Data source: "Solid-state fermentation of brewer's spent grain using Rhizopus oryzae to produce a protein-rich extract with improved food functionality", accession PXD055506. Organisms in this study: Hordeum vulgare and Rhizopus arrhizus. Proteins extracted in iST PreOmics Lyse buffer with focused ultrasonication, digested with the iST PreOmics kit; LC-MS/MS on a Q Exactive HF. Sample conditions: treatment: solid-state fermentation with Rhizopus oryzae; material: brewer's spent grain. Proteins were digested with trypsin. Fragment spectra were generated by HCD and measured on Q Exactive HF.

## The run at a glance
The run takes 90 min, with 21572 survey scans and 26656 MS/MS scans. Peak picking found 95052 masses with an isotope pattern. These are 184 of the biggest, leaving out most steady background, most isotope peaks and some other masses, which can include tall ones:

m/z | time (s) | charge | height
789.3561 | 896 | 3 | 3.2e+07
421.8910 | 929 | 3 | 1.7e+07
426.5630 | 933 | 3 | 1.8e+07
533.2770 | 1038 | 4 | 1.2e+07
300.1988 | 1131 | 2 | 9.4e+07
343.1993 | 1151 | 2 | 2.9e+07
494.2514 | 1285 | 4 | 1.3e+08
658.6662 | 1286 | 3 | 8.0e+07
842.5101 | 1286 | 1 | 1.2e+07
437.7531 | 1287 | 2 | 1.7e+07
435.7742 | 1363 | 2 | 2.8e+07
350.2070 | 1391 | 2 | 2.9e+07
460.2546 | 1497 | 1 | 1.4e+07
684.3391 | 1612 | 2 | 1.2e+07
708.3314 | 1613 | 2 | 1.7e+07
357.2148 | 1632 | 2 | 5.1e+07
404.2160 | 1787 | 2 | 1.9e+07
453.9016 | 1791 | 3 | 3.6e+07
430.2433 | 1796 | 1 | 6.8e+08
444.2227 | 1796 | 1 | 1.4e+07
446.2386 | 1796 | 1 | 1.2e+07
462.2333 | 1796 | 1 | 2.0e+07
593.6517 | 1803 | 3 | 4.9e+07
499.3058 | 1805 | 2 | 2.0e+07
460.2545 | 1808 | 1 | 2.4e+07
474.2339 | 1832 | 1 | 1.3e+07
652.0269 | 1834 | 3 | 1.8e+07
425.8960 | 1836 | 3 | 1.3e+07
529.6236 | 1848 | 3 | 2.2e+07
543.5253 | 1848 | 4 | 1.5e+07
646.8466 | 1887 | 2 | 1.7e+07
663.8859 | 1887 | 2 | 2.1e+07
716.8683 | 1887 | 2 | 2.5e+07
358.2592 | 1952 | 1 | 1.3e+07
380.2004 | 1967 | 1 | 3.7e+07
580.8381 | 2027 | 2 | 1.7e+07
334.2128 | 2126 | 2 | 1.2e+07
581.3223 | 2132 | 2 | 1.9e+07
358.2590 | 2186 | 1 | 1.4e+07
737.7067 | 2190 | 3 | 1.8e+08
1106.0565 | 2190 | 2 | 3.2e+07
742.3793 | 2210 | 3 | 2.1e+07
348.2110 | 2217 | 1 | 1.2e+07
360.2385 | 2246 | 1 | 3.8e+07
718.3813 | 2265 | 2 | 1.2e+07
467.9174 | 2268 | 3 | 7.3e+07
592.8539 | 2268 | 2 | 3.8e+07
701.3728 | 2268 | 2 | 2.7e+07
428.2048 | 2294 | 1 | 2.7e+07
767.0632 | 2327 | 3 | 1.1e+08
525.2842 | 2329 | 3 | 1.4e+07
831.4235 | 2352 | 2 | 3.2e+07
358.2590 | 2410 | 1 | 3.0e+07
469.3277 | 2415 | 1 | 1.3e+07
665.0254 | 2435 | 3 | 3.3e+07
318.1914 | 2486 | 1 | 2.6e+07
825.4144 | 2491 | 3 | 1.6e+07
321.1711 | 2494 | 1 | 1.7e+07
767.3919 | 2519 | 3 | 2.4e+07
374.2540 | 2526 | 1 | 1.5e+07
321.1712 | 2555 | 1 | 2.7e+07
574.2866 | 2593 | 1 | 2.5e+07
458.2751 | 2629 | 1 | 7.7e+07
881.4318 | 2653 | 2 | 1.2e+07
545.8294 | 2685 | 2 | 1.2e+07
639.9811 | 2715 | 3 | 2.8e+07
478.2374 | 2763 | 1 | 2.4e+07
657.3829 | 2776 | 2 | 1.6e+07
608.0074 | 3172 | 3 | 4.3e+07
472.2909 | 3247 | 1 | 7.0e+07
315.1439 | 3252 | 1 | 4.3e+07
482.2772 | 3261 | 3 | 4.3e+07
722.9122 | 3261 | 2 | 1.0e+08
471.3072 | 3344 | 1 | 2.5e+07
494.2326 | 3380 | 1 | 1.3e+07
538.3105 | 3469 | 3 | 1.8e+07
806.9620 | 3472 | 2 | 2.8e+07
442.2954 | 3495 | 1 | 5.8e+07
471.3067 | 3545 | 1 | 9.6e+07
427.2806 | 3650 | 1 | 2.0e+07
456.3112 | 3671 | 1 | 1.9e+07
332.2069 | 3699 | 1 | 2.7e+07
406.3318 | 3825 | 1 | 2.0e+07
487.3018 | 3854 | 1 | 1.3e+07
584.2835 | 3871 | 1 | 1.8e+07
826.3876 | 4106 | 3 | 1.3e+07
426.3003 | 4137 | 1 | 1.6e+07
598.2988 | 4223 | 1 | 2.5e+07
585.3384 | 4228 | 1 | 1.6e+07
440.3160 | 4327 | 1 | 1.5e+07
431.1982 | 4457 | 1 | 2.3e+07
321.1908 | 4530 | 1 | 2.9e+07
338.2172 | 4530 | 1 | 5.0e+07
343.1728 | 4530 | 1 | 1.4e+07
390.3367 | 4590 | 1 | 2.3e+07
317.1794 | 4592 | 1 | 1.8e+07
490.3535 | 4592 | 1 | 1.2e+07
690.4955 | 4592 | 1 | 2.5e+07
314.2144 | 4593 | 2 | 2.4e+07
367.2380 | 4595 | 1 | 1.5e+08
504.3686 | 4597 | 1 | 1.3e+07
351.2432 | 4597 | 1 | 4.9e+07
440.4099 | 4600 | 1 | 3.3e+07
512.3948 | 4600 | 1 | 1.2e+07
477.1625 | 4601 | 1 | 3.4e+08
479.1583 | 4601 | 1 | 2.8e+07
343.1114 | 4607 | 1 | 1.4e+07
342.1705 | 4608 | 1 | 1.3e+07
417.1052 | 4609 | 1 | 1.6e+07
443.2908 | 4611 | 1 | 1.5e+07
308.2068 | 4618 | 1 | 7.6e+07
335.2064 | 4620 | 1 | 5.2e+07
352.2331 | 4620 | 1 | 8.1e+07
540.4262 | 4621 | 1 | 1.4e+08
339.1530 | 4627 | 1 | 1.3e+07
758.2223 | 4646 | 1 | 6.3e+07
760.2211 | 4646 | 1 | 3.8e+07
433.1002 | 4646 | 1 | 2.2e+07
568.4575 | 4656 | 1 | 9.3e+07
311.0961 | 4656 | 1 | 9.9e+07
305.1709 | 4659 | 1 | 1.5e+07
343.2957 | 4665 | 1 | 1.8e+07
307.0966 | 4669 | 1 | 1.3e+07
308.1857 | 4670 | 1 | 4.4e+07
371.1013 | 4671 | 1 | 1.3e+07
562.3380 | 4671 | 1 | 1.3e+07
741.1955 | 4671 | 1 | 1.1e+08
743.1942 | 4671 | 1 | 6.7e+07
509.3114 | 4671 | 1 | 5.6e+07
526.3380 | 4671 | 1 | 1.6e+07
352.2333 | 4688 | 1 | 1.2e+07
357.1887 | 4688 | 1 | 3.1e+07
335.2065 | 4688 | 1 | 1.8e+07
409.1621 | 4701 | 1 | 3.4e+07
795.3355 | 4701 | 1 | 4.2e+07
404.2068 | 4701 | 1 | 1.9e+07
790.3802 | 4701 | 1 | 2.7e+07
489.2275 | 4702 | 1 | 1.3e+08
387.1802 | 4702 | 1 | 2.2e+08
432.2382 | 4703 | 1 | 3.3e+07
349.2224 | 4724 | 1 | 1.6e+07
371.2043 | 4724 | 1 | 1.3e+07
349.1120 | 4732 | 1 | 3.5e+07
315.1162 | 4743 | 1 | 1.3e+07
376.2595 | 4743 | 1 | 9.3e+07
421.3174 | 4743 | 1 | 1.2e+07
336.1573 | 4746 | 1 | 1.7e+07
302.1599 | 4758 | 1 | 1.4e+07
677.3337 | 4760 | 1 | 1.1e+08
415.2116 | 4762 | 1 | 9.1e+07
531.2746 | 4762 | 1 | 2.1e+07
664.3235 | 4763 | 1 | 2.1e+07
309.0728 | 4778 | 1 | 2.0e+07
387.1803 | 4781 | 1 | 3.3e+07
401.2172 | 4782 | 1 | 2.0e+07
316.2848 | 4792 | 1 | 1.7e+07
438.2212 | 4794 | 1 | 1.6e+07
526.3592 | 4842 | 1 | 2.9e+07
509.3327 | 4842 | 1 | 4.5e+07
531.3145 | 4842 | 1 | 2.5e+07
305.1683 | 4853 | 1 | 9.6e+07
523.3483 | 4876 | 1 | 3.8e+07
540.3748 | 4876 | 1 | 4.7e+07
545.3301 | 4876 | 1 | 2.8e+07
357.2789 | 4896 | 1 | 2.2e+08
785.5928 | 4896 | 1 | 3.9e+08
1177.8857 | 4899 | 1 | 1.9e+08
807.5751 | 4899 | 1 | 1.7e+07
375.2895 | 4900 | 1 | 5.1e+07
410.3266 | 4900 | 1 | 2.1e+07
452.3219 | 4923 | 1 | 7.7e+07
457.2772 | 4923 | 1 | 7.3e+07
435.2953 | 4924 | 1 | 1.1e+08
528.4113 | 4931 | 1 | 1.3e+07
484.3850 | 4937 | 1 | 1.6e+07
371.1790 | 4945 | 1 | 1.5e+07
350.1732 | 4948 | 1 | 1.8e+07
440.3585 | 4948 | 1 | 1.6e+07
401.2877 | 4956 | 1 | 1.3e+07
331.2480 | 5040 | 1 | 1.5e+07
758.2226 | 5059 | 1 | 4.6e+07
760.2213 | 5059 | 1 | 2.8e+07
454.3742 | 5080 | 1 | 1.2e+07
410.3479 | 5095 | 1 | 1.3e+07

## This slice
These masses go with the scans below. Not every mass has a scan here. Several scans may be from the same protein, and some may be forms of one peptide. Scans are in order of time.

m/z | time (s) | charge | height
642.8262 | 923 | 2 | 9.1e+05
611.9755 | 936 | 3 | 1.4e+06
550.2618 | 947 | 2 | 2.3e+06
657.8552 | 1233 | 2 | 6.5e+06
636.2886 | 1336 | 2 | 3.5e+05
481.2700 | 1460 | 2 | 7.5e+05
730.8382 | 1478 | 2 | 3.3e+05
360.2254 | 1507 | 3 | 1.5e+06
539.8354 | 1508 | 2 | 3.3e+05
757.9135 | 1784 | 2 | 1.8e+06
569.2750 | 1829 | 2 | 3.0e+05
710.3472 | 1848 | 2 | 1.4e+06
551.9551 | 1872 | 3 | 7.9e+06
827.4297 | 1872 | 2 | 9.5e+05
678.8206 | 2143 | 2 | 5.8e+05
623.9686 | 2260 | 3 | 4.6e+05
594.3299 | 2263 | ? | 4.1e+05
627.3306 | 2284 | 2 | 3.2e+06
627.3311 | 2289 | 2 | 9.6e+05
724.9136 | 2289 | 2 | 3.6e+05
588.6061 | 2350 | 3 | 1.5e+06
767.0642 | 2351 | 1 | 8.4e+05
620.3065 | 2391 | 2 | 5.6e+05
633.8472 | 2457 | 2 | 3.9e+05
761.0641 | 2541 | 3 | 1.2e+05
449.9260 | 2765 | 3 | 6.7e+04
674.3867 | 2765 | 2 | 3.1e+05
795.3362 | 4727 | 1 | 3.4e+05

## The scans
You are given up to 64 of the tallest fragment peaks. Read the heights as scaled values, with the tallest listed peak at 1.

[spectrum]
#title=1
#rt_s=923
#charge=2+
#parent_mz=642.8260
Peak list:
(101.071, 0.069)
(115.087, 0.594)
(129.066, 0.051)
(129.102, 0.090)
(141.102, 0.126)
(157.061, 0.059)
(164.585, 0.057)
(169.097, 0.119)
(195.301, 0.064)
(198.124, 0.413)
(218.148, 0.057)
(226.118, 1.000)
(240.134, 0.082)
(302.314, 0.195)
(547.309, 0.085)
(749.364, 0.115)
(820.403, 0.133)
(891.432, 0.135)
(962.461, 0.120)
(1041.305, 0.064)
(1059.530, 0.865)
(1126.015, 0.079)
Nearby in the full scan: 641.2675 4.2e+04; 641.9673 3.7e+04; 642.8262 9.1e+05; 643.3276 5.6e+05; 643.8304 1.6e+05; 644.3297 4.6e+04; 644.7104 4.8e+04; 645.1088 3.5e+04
Putative IDs:
1. PQPAAASDESIAK [99%]
Labelled peaks:
y2: 218.148
y5: 547.309
y7: 749.364
y8: 820.403
y9: 891.432
y10: 962.461
y11: 1059.530
b2: 226.118
y1-H2O: 129.102
a2: 198.124
internal PA-CO: 141.102
internal PA: 169.097
internal PAA: 240.134
imm(Q): 101.071

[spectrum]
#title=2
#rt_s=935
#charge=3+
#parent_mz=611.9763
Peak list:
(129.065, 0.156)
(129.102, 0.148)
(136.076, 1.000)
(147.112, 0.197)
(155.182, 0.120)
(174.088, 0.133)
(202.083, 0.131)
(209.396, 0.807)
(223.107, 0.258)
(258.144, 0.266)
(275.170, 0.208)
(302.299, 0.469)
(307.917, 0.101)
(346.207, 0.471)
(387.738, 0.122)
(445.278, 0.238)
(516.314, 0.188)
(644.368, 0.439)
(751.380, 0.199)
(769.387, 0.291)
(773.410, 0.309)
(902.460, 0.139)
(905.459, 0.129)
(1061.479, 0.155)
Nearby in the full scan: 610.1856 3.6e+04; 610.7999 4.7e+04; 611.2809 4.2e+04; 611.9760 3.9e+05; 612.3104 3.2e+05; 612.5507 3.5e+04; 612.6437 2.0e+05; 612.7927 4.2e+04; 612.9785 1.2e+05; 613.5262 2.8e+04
Putative IDs:
1. NSQRPVSYEEGAAVAQK [99%]
Labelled peaks:
y1: 147.112
y2: 275.170
y3: 346.207
y4: 445.278
y5: 516.314
y7: 644.368
y8: 773.410
y9: 902.460
b2: 202.083
b7: 769.387
y1-H2O: 129.102
y2-NH3: 258.144
b7-H2O: 751.380
a2: 174.088
internal GA: 129.065
imm(Y): 136.076

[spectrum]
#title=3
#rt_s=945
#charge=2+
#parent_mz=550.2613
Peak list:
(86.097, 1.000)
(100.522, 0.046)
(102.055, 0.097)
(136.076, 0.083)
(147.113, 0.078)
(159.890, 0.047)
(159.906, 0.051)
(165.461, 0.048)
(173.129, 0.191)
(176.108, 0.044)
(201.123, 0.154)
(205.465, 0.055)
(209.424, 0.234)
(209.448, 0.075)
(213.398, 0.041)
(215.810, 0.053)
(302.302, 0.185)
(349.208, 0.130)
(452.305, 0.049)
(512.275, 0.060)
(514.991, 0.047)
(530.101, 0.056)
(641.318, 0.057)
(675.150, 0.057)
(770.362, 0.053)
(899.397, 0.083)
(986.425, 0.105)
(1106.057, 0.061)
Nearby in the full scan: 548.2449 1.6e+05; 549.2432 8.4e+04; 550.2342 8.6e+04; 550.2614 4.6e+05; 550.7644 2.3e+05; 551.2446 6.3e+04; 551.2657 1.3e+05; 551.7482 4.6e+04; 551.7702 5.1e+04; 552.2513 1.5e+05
Putative IDs:
1. LSEEEYTTK [99%]
Labelled peaks:
y1: 147.113
y3: 349.208
y4: 512.275
y5: 641.318
y6: 770.362
y7: 899.397
y8: 986.425
b2: 201.123
a2: 173.129
imm(L/I): 86.097
imm(E): 102.055
imm(Y): 136.076

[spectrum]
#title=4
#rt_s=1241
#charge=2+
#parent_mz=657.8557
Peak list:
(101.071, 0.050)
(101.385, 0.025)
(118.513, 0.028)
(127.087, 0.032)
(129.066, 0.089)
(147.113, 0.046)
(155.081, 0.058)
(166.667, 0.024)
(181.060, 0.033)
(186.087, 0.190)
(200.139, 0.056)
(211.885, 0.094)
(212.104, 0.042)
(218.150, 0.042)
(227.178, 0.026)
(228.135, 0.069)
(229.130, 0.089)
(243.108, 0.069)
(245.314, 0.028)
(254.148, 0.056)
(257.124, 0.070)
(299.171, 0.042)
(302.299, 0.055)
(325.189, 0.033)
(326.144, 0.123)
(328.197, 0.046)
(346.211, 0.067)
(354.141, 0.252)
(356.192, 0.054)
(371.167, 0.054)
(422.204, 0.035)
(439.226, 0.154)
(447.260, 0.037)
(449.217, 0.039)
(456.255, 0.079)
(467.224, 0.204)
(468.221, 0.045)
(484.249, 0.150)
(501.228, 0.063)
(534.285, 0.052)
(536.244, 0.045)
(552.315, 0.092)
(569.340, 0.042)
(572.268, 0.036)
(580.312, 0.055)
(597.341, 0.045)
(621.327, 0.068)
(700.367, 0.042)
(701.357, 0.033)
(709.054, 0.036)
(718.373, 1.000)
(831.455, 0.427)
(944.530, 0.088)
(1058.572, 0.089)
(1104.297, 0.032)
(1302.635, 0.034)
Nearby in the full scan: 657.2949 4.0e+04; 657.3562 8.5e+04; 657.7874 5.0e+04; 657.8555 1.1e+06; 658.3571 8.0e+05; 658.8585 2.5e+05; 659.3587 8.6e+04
Putative IDs:
1. GAGANIIPSSTGAAK [99%]
Labelled peaks:
y1: 147.113
y2: 218.150
y4: 346.211
y5: 447.260
y6: 534.285
y7: 621.327
y8: 718.373
y9: 831.455
y10: 944.530
y11: 1058.572
b2: 129.066
b3: 186.087
b4: 257.124
b5: 371.167
b6: 484.249
b7: 597.341
y2-H2O: 200.139
y4-H2O: 328.197
y8-H2O: 700.367
y8-NH3: 701.357
b5-NH3: 354.141
b6-NH3: 467.224
b7-NH3: 580.312
a2: 101.071
a4: 229.130
a6: 456.255
a7: 569.340
internal II: 227.178
internal NI: 228.135
internal GAN: 243.108
internal ANI: 299.171
internal GANI: 356.192
internal PSSTGA: 501.228

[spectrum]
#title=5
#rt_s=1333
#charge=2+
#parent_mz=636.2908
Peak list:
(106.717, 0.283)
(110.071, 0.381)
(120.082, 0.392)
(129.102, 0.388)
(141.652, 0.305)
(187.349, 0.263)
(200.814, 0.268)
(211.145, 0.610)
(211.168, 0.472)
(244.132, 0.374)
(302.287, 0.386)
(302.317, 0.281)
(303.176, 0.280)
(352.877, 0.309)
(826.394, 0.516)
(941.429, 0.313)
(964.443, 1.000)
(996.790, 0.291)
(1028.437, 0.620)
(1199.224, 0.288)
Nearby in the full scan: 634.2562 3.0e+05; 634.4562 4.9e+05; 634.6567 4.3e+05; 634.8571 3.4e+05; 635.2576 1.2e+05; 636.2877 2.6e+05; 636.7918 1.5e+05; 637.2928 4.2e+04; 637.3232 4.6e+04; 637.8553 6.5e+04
Putative IDs:
1. SGVSDFTM[+15.9949]QAGR [70%]
Labelled peaks:
y3: 303.176
y7: 826.394
y8: 941.429
y9: 1028.437
b3: 244.132
imm(F): 120.082

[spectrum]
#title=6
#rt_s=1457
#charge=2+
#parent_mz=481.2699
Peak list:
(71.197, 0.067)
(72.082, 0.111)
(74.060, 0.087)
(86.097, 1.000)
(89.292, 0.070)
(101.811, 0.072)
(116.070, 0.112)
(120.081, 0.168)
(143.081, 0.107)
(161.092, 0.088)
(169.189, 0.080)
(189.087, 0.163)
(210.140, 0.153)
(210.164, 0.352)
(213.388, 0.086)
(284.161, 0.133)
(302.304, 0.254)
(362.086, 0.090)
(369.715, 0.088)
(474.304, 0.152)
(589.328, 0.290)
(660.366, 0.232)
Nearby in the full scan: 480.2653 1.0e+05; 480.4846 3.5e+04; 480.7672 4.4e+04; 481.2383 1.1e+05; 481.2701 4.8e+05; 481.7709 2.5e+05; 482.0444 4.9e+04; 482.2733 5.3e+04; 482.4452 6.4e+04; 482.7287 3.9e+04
Putative IDs:
1. STLADVVTR [99%]
Labelled peaks:
y4: 474.304
y5: 589.328
y6: 660.366
b2: 189.087
b3-H2O: 284.161
a2: 161.092
imm(V): 72.082
imm(T): 74.060
imm(L/I): 86.097

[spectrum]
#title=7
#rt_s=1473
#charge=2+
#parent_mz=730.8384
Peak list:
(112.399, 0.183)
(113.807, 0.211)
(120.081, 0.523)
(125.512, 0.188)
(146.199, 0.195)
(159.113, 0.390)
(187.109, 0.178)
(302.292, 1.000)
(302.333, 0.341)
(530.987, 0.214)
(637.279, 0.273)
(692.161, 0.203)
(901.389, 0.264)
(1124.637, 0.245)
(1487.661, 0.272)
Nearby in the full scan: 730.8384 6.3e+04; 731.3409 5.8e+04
Putative IDs:
1. SVFPETYSSSNSR [75%]
Labelled peaks:
y6: 637.279
y8: 901.389
b2: 187.109
a2: 159.113
imm(F): 120.081

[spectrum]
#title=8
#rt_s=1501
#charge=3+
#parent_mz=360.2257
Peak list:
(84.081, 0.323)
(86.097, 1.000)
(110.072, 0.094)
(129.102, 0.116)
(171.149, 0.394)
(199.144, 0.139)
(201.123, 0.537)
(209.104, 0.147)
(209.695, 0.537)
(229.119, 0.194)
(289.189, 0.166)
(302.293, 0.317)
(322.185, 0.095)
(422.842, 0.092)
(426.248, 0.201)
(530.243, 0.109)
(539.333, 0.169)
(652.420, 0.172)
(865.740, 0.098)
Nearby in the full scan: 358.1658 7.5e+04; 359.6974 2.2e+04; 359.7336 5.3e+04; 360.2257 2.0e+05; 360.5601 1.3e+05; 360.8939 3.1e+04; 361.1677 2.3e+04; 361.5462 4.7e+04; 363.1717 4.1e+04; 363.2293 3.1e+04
Putative IDs:
1. VVDLLIHAAK [99%]
Labelled peaks:
y3: 289.189
y4: 426.248
y5: 539.333
y6: 652.420
b2: 199.144
y1-H2O: 129.102
y2-NH3: 201.123
a2: 171.149
internal HA: 209.104
internal DL: 229.119
imm(K-NH3): 84.081
imm(L/I): 86.097
imm(H): 110.072

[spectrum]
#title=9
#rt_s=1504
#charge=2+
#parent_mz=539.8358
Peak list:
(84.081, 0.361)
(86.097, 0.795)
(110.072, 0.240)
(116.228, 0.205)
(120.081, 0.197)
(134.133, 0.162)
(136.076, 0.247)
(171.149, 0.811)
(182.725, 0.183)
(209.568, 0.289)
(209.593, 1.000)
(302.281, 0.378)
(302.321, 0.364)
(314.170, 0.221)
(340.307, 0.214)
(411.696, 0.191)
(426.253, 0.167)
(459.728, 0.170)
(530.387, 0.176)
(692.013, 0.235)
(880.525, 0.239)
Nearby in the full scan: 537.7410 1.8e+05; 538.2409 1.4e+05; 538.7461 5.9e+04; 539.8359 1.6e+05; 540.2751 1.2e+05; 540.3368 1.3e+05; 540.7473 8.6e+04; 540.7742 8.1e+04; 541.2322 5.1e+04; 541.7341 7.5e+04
Putative IDs:
1. VVDLLIHAAK [90%]
Labelled peaks:
y4: 426.253
y8: 880.525
b3: 314.170
a2: 171.149
imm(K-NH3): 84.081
imm(L/I): 86.097
imm(H): 110.072

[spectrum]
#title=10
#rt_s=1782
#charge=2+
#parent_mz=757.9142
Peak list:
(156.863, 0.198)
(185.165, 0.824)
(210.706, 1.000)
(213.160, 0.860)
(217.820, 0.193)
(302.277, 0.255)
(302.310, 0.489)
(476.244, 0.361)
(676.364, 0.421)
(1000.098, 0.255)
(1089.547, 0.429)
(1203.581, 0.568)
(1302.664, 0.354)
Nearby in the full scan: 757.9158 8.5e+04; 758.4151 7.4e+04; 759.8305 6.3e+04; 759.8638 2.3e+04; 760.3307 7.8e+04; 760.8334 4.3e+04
Putative IDs:
1. LVVNGNEITVTAER [90%]
Labelled peaks:
y4: 476.244
y6: 676.364
y10: 1089.547
y11: 1203.581
y12: 1302.664
b2: 213.160
a2: 185.165

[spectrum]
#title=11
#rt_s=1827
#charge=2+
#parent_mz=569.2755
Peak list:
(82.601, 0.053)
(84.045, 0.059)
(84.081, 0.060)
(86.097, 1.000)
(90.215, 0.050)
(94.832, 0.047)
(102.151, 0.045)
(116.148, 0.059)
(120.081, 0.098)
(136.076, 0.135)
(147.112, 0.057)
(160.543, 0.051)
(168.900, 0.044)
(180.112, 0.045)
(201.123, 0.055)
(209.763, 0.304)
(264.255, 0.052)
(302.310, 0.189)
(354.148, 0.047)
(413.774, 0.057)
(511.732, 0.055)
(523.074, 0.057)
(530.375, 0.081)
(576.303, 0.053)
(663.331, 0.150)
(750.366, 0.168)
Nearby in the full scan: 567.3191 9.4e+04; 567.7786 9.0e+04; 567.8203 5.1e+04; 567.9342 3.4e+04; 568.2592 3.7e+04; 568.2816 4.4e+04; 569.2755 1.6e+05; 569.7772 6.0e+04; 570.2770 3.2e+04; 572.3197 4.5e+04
Putative IDs:
1. [-17.0265]-QYISSSDNLK [90%]
Labelled peaks:
y1: 147.112
y5: 576.303
y6: 663.331
y7: 750.366
a1: 84.045
internal IS: 201.123
imm(K-NH3): 84.081
imm(L/I): 86.097
imm(Y): 136.076

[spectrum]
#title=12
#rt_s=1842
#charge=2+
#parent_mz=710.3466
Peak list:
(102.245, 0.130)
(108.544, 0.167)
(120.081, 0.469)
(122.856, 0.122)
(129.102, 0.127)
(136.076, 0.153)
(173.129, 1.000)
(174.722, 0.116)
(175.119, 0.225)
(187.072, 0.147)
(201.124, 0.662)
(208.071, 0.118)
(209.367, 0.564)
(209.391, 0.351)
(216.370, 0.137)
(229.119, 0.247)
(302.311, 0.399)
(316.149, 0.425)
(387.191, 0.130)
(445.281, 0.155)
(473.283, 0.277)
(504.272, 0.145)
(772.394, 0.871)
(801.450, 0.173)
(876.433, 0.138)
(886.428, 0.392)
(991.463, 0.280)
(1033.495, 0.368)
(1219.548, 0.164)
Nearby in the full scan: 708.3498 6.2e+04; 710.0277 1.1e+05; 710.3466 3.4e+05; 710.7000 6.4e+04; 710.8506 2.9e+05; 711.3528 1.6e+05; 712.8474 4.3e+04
Putative IDs:
1. SIDAFNPSDNAIR [99%]
Labelled peaks:
y1: 175.119
y4: 473.283
y7: 772.394
y8: 886.428
y9: 1033.495
y11: 1219.548
b2: 201.124
b3: 316.149
b4: 387.191
a2: 173.129
internal DA: 187.072
internal ID: 229.119
imm(F): 120.081

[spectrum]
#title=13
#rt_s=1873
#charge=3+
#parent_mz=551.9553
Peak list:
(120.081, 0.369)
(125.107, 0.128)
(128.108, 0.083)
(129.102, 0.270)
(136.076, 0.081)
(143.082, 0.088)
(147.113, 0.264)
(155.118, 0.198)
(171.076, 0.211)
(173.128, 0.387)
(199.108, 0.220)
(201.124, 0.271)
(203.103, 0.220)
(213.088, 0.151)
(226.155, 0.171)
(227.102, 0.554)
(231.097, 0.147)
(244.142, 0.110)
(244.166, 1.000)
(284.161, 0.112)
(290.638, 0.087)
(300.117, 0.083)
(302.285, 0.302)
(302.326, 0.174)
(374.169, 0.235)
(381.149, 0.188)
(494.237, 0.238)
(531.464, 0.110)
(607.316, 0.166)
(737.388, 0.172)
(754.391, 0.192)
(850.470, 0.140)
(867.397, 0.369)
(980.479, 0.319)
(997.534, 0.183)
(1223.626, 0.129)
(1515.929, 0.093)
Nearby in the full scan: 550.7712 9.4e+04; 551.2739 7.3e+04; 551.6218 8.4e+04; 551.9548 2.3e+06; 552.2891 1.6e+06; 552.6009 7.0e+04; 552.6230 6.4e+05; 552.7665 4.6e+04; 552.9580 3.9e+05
Putative IDs:
1. LSTEPEFIENHIPK [99%]
Labelled peaks:
y1: 147.113
y2: 244.166
y6: 737.388
y7: 850.470
y8: 997.534
y10: 1223.626
b2: 201.124
y1-H2O: 129.102
y2-H2O: 226.155
b3-H2O: 284.161
a2: 173.128
internal PEF: 374.169
internal ENH: 381.149
imm(F): 120.081

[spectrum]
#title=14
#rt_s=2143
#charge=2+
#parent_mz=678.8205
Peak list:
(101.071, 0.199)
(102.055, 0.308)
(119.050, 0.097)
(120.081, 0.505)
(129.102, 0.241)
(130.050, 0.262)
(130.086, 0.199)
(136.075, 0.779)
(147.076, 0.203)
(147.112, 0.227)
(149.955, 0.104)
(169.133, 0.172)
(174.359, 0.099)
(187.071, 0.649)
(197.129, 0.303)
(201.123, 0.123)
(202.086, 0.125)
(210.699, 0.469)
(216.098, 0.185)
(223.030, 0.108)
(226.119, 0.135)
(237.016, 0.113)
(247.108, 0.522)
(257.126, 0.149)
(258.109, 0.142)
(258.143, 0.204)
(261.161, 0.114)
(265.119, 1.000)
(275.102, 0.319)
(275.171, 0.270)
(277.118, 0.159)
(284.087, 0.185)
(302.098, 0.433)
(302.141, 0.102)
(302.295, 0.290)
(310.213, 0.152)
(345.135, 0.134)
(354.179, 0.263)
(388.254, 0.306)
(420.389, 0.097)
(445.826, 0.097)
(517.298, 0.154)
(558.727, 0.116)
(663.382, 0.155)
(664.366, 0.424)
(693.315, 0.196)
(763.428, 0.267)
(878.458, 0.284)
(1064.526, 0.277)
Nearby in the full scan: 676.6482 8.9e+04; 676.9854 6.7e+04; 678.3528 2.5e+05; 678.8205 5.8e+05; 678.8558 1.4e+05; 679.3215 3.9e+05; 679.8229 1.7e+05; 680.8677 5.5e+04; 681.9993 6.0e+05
Putative IDs:
1. EYGEDVFELQK [99%]
Labelled peaks:
y1: 147.112
y2: 275.171
y3: 388.254
y4: 517.298
y5: 664.366
y6: 763.428
y7: 878.458
y9: 1064.526
y1-H2O: 129.102
y1-NH3: 130.086
y2-NH3: 258.143
b2-H2O: 275.102
a1: 102.055
a2: 265.119
internal GE: 187.071
internal FE: 277.118
internal GED-H2O: 284.087
internal GED: 302.098
imm(Q): 101.071
imm(F): 120.081
imm(Y): 136.075

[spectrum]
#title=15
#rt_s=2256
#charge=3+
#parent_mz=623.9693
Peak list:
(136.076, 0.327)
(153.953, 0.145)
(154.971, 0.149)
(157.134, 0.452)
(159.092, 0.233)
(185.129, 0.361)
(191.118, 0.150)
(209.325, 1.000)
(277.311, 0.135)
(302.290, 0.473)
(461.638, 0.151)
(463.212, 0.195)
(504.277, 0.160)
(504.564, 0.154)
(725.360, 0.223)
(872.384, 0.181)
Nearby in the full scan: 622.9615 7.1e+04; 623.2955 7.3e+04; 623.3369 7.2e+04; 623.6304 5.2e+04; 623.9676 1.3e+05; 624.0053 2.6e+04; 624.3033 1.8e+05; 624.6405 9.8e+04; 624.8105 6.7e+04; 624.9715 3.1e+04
Putative IDs:
1. ALAESGADVAIM[+15.9949]YVSNDK [60%]
Labelled peaks:
y4: 463.212
y6: 725.360
y7: 872.384
b2: 185.129
a2: 157.134
imm(Y): 136.076

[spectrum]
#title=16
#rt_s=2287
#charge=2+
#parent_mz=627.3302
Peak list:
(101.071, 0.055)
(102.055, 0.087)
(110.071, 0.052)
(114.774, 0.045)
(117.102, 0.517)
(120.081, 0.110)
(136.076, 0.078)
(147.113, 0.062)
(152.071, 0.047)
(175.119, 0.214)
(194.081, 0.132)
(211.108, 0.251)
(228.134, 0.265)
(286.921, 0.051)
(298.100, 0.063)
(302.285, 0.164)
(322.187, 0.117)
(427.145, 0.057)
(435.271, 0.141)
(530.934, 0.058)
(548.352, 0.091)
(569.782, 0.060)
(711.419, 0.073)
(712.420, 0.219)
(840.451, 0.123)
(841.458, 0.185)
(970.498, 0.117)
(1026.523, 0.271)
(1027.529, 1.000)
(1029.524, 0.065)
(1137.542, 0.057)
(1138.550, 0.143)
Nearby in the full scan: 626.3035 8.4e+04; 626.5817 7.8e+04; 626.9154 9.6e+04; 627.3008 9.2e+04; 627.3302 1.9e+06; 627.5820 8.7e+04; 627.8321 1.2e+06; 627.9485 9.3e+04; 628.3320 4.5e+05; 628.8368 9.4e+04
Putative IDs:
1. VQGEEYILFR [99%]
Labelled peaks:
y1: 175.119
y2: 322.187
y3: 435.271
y4: 548.352
y5: 711.419
y6: 840.451
y8: 1026.523
b2: 228.134
b2-NH3: 211.108
imm(Q): 101.071
imm(E): 102.055
imm(F): 120.081
imm(Y): 136.076

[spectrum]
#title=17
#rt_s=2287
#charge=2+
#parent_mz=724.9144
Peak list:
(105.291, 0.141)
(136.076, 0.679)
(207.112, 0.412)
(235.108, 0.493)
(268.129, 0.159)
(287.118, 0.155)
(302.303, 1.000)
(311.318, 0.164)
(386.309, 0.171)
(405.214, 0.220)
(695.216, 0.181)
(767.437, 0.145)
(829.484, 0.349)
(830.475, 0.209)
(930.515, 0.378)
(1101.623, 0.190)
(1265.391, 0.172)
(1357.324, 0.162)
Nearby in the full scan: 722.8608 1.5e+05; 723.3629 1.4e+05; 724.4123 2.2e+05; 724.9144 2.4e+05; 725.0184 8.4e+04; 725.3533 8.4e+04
Putative IDs:
1. YALGITPLNTGSIK selected as M+1 [45%]
2. YALGITPINTGSIK selected as M+1 [45%]
The I/L forms fit the peaks equally well.
Labelled peaks (best match):
y9: 930.515
b2: 235.108
b4: 405.214
b8: 829.484
a2: 207.112
imm(Y): 136.076

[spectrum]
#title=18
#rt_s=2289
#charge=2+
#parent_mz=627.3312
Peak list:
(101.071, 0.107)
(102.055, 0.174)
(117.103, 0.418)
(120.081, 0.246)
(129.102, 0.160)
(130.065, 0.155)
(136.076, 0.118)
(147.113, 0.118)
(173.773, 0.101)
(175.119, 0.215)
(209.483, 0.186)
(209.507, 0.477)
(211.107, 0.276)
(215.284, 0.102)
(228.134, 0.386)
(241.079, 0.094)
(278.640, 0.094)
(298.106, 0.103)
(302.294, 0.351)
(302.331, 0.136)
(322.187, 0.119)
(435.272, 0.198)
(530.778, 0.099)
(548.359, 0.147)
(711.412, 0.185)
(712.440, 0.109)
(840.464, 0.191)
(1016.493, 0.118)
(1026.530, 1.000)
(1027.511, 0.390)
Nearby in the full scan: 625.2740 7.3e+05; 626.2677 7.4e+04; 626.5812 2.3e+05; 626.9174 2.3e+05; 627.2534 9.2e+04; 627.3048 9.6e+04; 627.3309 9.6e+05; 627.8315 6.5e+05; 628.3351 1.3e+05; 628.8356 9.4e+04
The same precursor as scan 16 and at about the same time. Shared peaks include scan 16's b2, y1, y2, y3, y4, y5, y6 and y8.
Putative IDs:
1. VQGEEYILFR [99%]
Labelled peaks:
y1: 175.119
y2: 322.187
y3: 435.272
y4: 548.359
y5: 711.412
y6: 840.464
y8: 1026.530
b2: 228.134
b2-NH3: 211.107
imm(Q): 101.071
imm(E): 102.055
imm(F): 120.081
imm(Y): 136.076

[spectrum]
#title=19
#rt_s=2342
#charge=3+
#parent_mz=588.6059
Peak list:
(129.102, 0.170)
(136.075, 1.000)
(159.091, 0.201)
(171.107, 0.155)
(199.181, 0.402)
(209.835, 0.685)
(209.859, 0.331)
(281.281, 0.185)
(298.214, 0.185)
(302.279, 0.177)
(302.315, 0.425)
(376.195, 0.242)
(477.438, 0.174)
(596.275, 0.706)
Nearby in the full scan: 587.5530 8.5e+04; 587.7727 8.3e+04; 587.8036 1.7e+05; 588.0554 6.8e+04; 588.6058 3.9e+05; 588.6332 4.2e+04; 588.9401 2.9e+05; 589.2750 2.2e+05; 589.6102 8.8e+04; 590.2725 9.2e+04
Putative IDs:
1. IIAWYDNEYGYSNR [60%]
Labelled peaks:
y3: 376.195
y5: 596.275
b3: 298.214
a2: 199.181
imm(Y): 136.075
imm(W): 159.091

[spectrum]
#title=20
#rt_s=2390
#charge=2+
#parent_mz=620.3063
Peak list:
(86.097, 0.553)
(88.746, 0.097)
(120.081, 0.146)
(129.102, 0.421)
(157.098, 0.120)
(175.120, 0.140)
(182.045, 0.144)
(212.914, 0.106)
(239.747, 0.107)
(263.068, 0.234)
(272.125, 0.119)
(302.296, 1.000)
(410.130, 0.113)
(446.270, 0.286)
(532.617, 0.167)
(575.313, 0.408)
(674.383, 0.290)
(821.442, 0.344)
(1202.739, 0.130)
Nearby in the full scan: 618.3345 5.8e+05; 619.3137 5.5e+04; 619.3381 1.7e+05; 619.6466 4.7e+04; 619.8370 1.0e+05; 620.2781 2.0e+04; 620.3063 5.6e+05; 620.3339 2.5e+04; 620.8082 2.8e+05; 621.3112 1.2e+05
Putative IDs:
1. GVDM[+15.9949]FVESLAR [99%]
Labelled peaks:
y1: 175.120
y4: 446.270
y5: 575.313
y6: 674.383
y7: 821.442
b2: 157.098
b3: 272.125
a2: 129.102
internal DM[+15.9949]: 263.068
imm(L/I): 86.097
imm(F): 120.081

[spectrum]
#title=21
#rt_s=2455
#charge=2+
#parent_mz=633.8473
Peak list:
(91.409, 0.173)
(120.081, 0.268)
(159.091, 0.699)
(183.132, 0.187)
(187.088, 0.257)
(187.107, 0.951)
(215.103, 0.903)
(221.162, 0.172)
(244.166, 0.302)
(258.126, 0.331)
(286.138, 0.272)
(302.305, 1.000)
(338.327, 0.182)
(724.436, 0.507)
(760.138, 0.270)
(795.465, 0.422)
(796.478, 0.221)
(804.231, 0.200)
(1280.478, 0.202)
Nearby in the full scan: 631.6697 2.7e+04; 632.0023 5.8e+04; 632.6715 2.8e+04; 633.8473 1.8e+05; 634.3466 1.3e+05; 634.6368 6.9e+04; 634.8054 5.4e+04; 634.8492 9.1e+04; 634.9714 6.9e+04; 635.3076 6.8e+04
Putative IDs:
1. DVAWAPNVGLPK [90%]
Labelled peaks:
y2: 244.166
y7: 724.436
y8: 795.465
b2: 215.103
b3: 286.138
a2: 187.107
internal AW: 258.126
imm(W): 159.091

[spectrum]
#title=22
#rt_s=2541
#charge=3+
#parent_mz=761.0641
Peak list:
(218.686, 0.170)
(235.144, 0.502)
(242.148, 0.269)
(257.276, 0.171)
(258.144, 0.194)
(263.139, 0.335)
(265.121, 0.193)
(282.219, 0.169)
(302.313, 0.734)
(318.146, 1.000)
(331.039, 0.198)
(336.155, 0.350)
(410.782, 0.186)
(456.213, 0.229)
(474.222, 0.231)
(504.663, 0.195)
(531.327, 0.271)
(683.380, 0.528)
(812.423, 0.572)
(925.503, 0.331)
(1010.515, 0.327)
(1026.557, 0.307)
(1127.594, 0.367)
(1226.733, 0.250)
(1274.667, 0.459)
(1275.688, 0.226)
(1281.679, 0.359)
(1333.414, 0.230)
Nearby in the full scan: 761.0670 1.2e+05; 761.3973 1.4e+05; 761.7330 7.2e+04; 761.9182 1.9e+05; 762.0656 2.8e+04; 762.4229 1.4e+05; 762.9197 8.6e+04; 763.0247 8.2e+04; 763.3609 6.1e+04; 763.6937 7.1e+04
Putative IDs:
1. ATYVVESTGVFTTIEGASAHLK [90%]
Labelled peaks:
y7: 683.380
y8: 812.423
y9: 925.503
y10: 1026.557
y11: 1127.594
y12: 1274.667
b3: 336.155
b3-H2O: 318.146
internal YV-CO: 235.144
internal TGV: 258.144
internal YV: 263.139

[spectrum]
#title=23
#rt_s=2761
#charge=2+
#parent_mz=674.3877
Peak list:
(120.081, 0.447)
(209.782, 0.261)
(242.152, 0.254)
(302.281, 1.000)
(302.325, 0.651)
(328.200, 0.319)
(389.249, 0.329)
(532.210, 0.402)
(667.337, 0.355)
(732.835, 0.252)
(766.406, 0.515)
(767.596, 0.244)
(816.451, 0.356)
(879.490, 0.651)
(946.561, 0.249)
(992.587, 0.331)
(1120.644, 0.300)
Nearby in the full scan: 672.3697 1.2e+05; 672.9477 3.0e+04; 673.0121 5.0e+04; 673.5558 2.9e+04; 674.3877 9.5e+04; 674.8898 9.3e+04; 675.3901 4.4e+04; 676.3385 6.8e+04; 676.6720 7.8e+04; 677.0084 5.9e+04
Putative IDs:
1. GAVGAILVYDITR [95%]
Labelled peaks:
y3: 389.249
y5: 667.337
y6: 766.406
y7: 879.490

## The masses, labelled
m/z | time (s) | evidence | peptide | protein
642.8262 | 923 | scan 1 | PQPAAASDESIAK | Uncharacterized protein (A0A9P6YLP1)
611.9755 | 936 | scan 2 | NSQRPVSYEEGAAVAQK | GTP-binding protein rhoA (A0A9P6X905)
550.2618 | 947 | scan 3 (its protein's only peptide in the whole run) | LSEEEYTTK | Uncharacterized protein (A0A9P7BSR6) (rests on one peptide)
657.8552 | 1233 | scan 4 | GAGANIIPSSTGAAK | Glyceraldehyde-3-phosphate dehydrogenase (A0A9P6YEB5)
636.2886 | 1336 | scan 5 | SGVSDFTM[+15.9949]QAGR (uncertain) | Amidohydrolase-related domain-containing protein (A0A9P6YJC0), if the peptide is right
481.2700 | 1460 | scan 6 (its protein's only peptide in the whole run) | STLADVVTR | 60S ribosomal protein L31 (A0A9P6YL84) (rests on one peptide)
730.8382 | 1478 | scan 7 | SVFPETYSSSNSR (uncertain) | Cysteine proteinase 1, mitochondrial (A0A9P6YIW5), if the peptide is right
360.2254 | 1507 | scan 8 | VVDLLIHAAK | Glyceraldehyde-3-phosphate dehydrogenase (A0A9P6YEB5)
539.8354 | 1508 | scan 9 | VVDLLIHAAK | Glyceraldehyde-3-phosphate dehydrogenase (A0A9P6YEB5)
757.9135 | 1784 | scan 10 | LVVNGNEITVTAER | Glyceraldehyde-3-phosphate dehydrogenase (A0A9P6YEB5)
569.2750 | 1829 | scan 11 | [-17.0265]-QYISSSDNLK | PAZ1
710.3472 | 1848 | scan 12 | SIDAFNPSDNAIR | Amidohydrolase-related domain-containing protein (A0A9P6YJC0)
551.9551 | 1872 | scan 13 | LSTEPEFIENHIPK | PAZ1
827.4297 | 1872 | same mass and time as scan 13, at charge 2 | LSTEPEFIENHIPK | PAZ1
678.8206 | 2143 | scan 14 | EYGEDVFELQK | adenine phosphoribosyltransferase (A0A9P6X2Y0)
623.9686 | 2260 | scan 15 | ALAESGADVAIM[+15.9949]YVSNDK (uncertain) | NAD(P)-binding protein (A0A9P6XKY4), if the peptide is right
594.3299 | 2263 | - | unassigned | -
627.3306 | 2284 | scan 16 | VQGEEYILFR | Rap-GAP domain-containing protein (A0A9P6XAS1)
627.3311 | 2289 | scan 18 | VQGEEYILFR | Rap-GAP domain-containing protein (A0A9P6XAS1)
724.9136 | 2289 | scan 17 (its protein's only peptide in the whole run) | YALGITPLNTGSIK selected as M+1 (I or L uncertain) | Heme peroxidase (A0A9P6Y844) (rests on one peptide)
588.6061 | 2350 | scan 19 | IIAWYDNEYGYSNR (uncertain) | a variant or close relative of Glyceraldehyde-3-phosphate dehydrogenase (A0A9P6YEB5), if the peptide is right
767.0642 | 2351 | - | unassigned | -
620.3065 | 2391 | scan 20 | GVDM[+15.9949]FVESLAR | Glycogen [starch] synthase (A0A9P6YG87)
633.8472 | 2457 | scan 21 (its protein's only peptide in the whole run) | DVAWAPNVGLPK | WD40 repeat-like protein (A0A9P6Y9B9) (rests on one peptide)
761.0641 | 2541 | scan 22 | ATYVVESTGVFTTIEGASAHLK | Glyceraldehyde-3-phosphate dehydrogenase (A0A9P6YEB5)
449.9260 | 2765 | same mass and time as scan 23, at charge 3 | GAVGAILVYDITR | Amidohydrolase-related domain-containing protein (A0A9P6YJC0)
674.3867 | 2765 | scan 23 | GAVGAILVYDITR | Amidohydrolase-related domain-containing protein (A0A9P6YJC0)
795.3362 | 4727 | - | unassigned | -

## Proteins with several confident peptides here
- Scans 4, 8, 9, 10 and 22: 4 peptides of Glyceraldehyde-3-phosphate dehydrogenase (G6F51_004965, A0A9P6YEB5). These scans cover residues 66-79, 91-112, 200-214 and 323-332 of its 338 residues. Scan 19 may belong here too.
- Scans 11 and 13: 2 peptides of Serpin-Z4 (PAZ1, P06293, Hordeum vulgare). These scans cover residues 219-228 and 263-276 of its 399 residues.
- Scans 12 and 23: 2 peptides of Amidohydrolase-related domain-containing protein (G6F51_002744, A0A9P6YJC0). These scans cover residues 83-95 and 453-465 of its 1183 residues. Scan 5 may belong here too.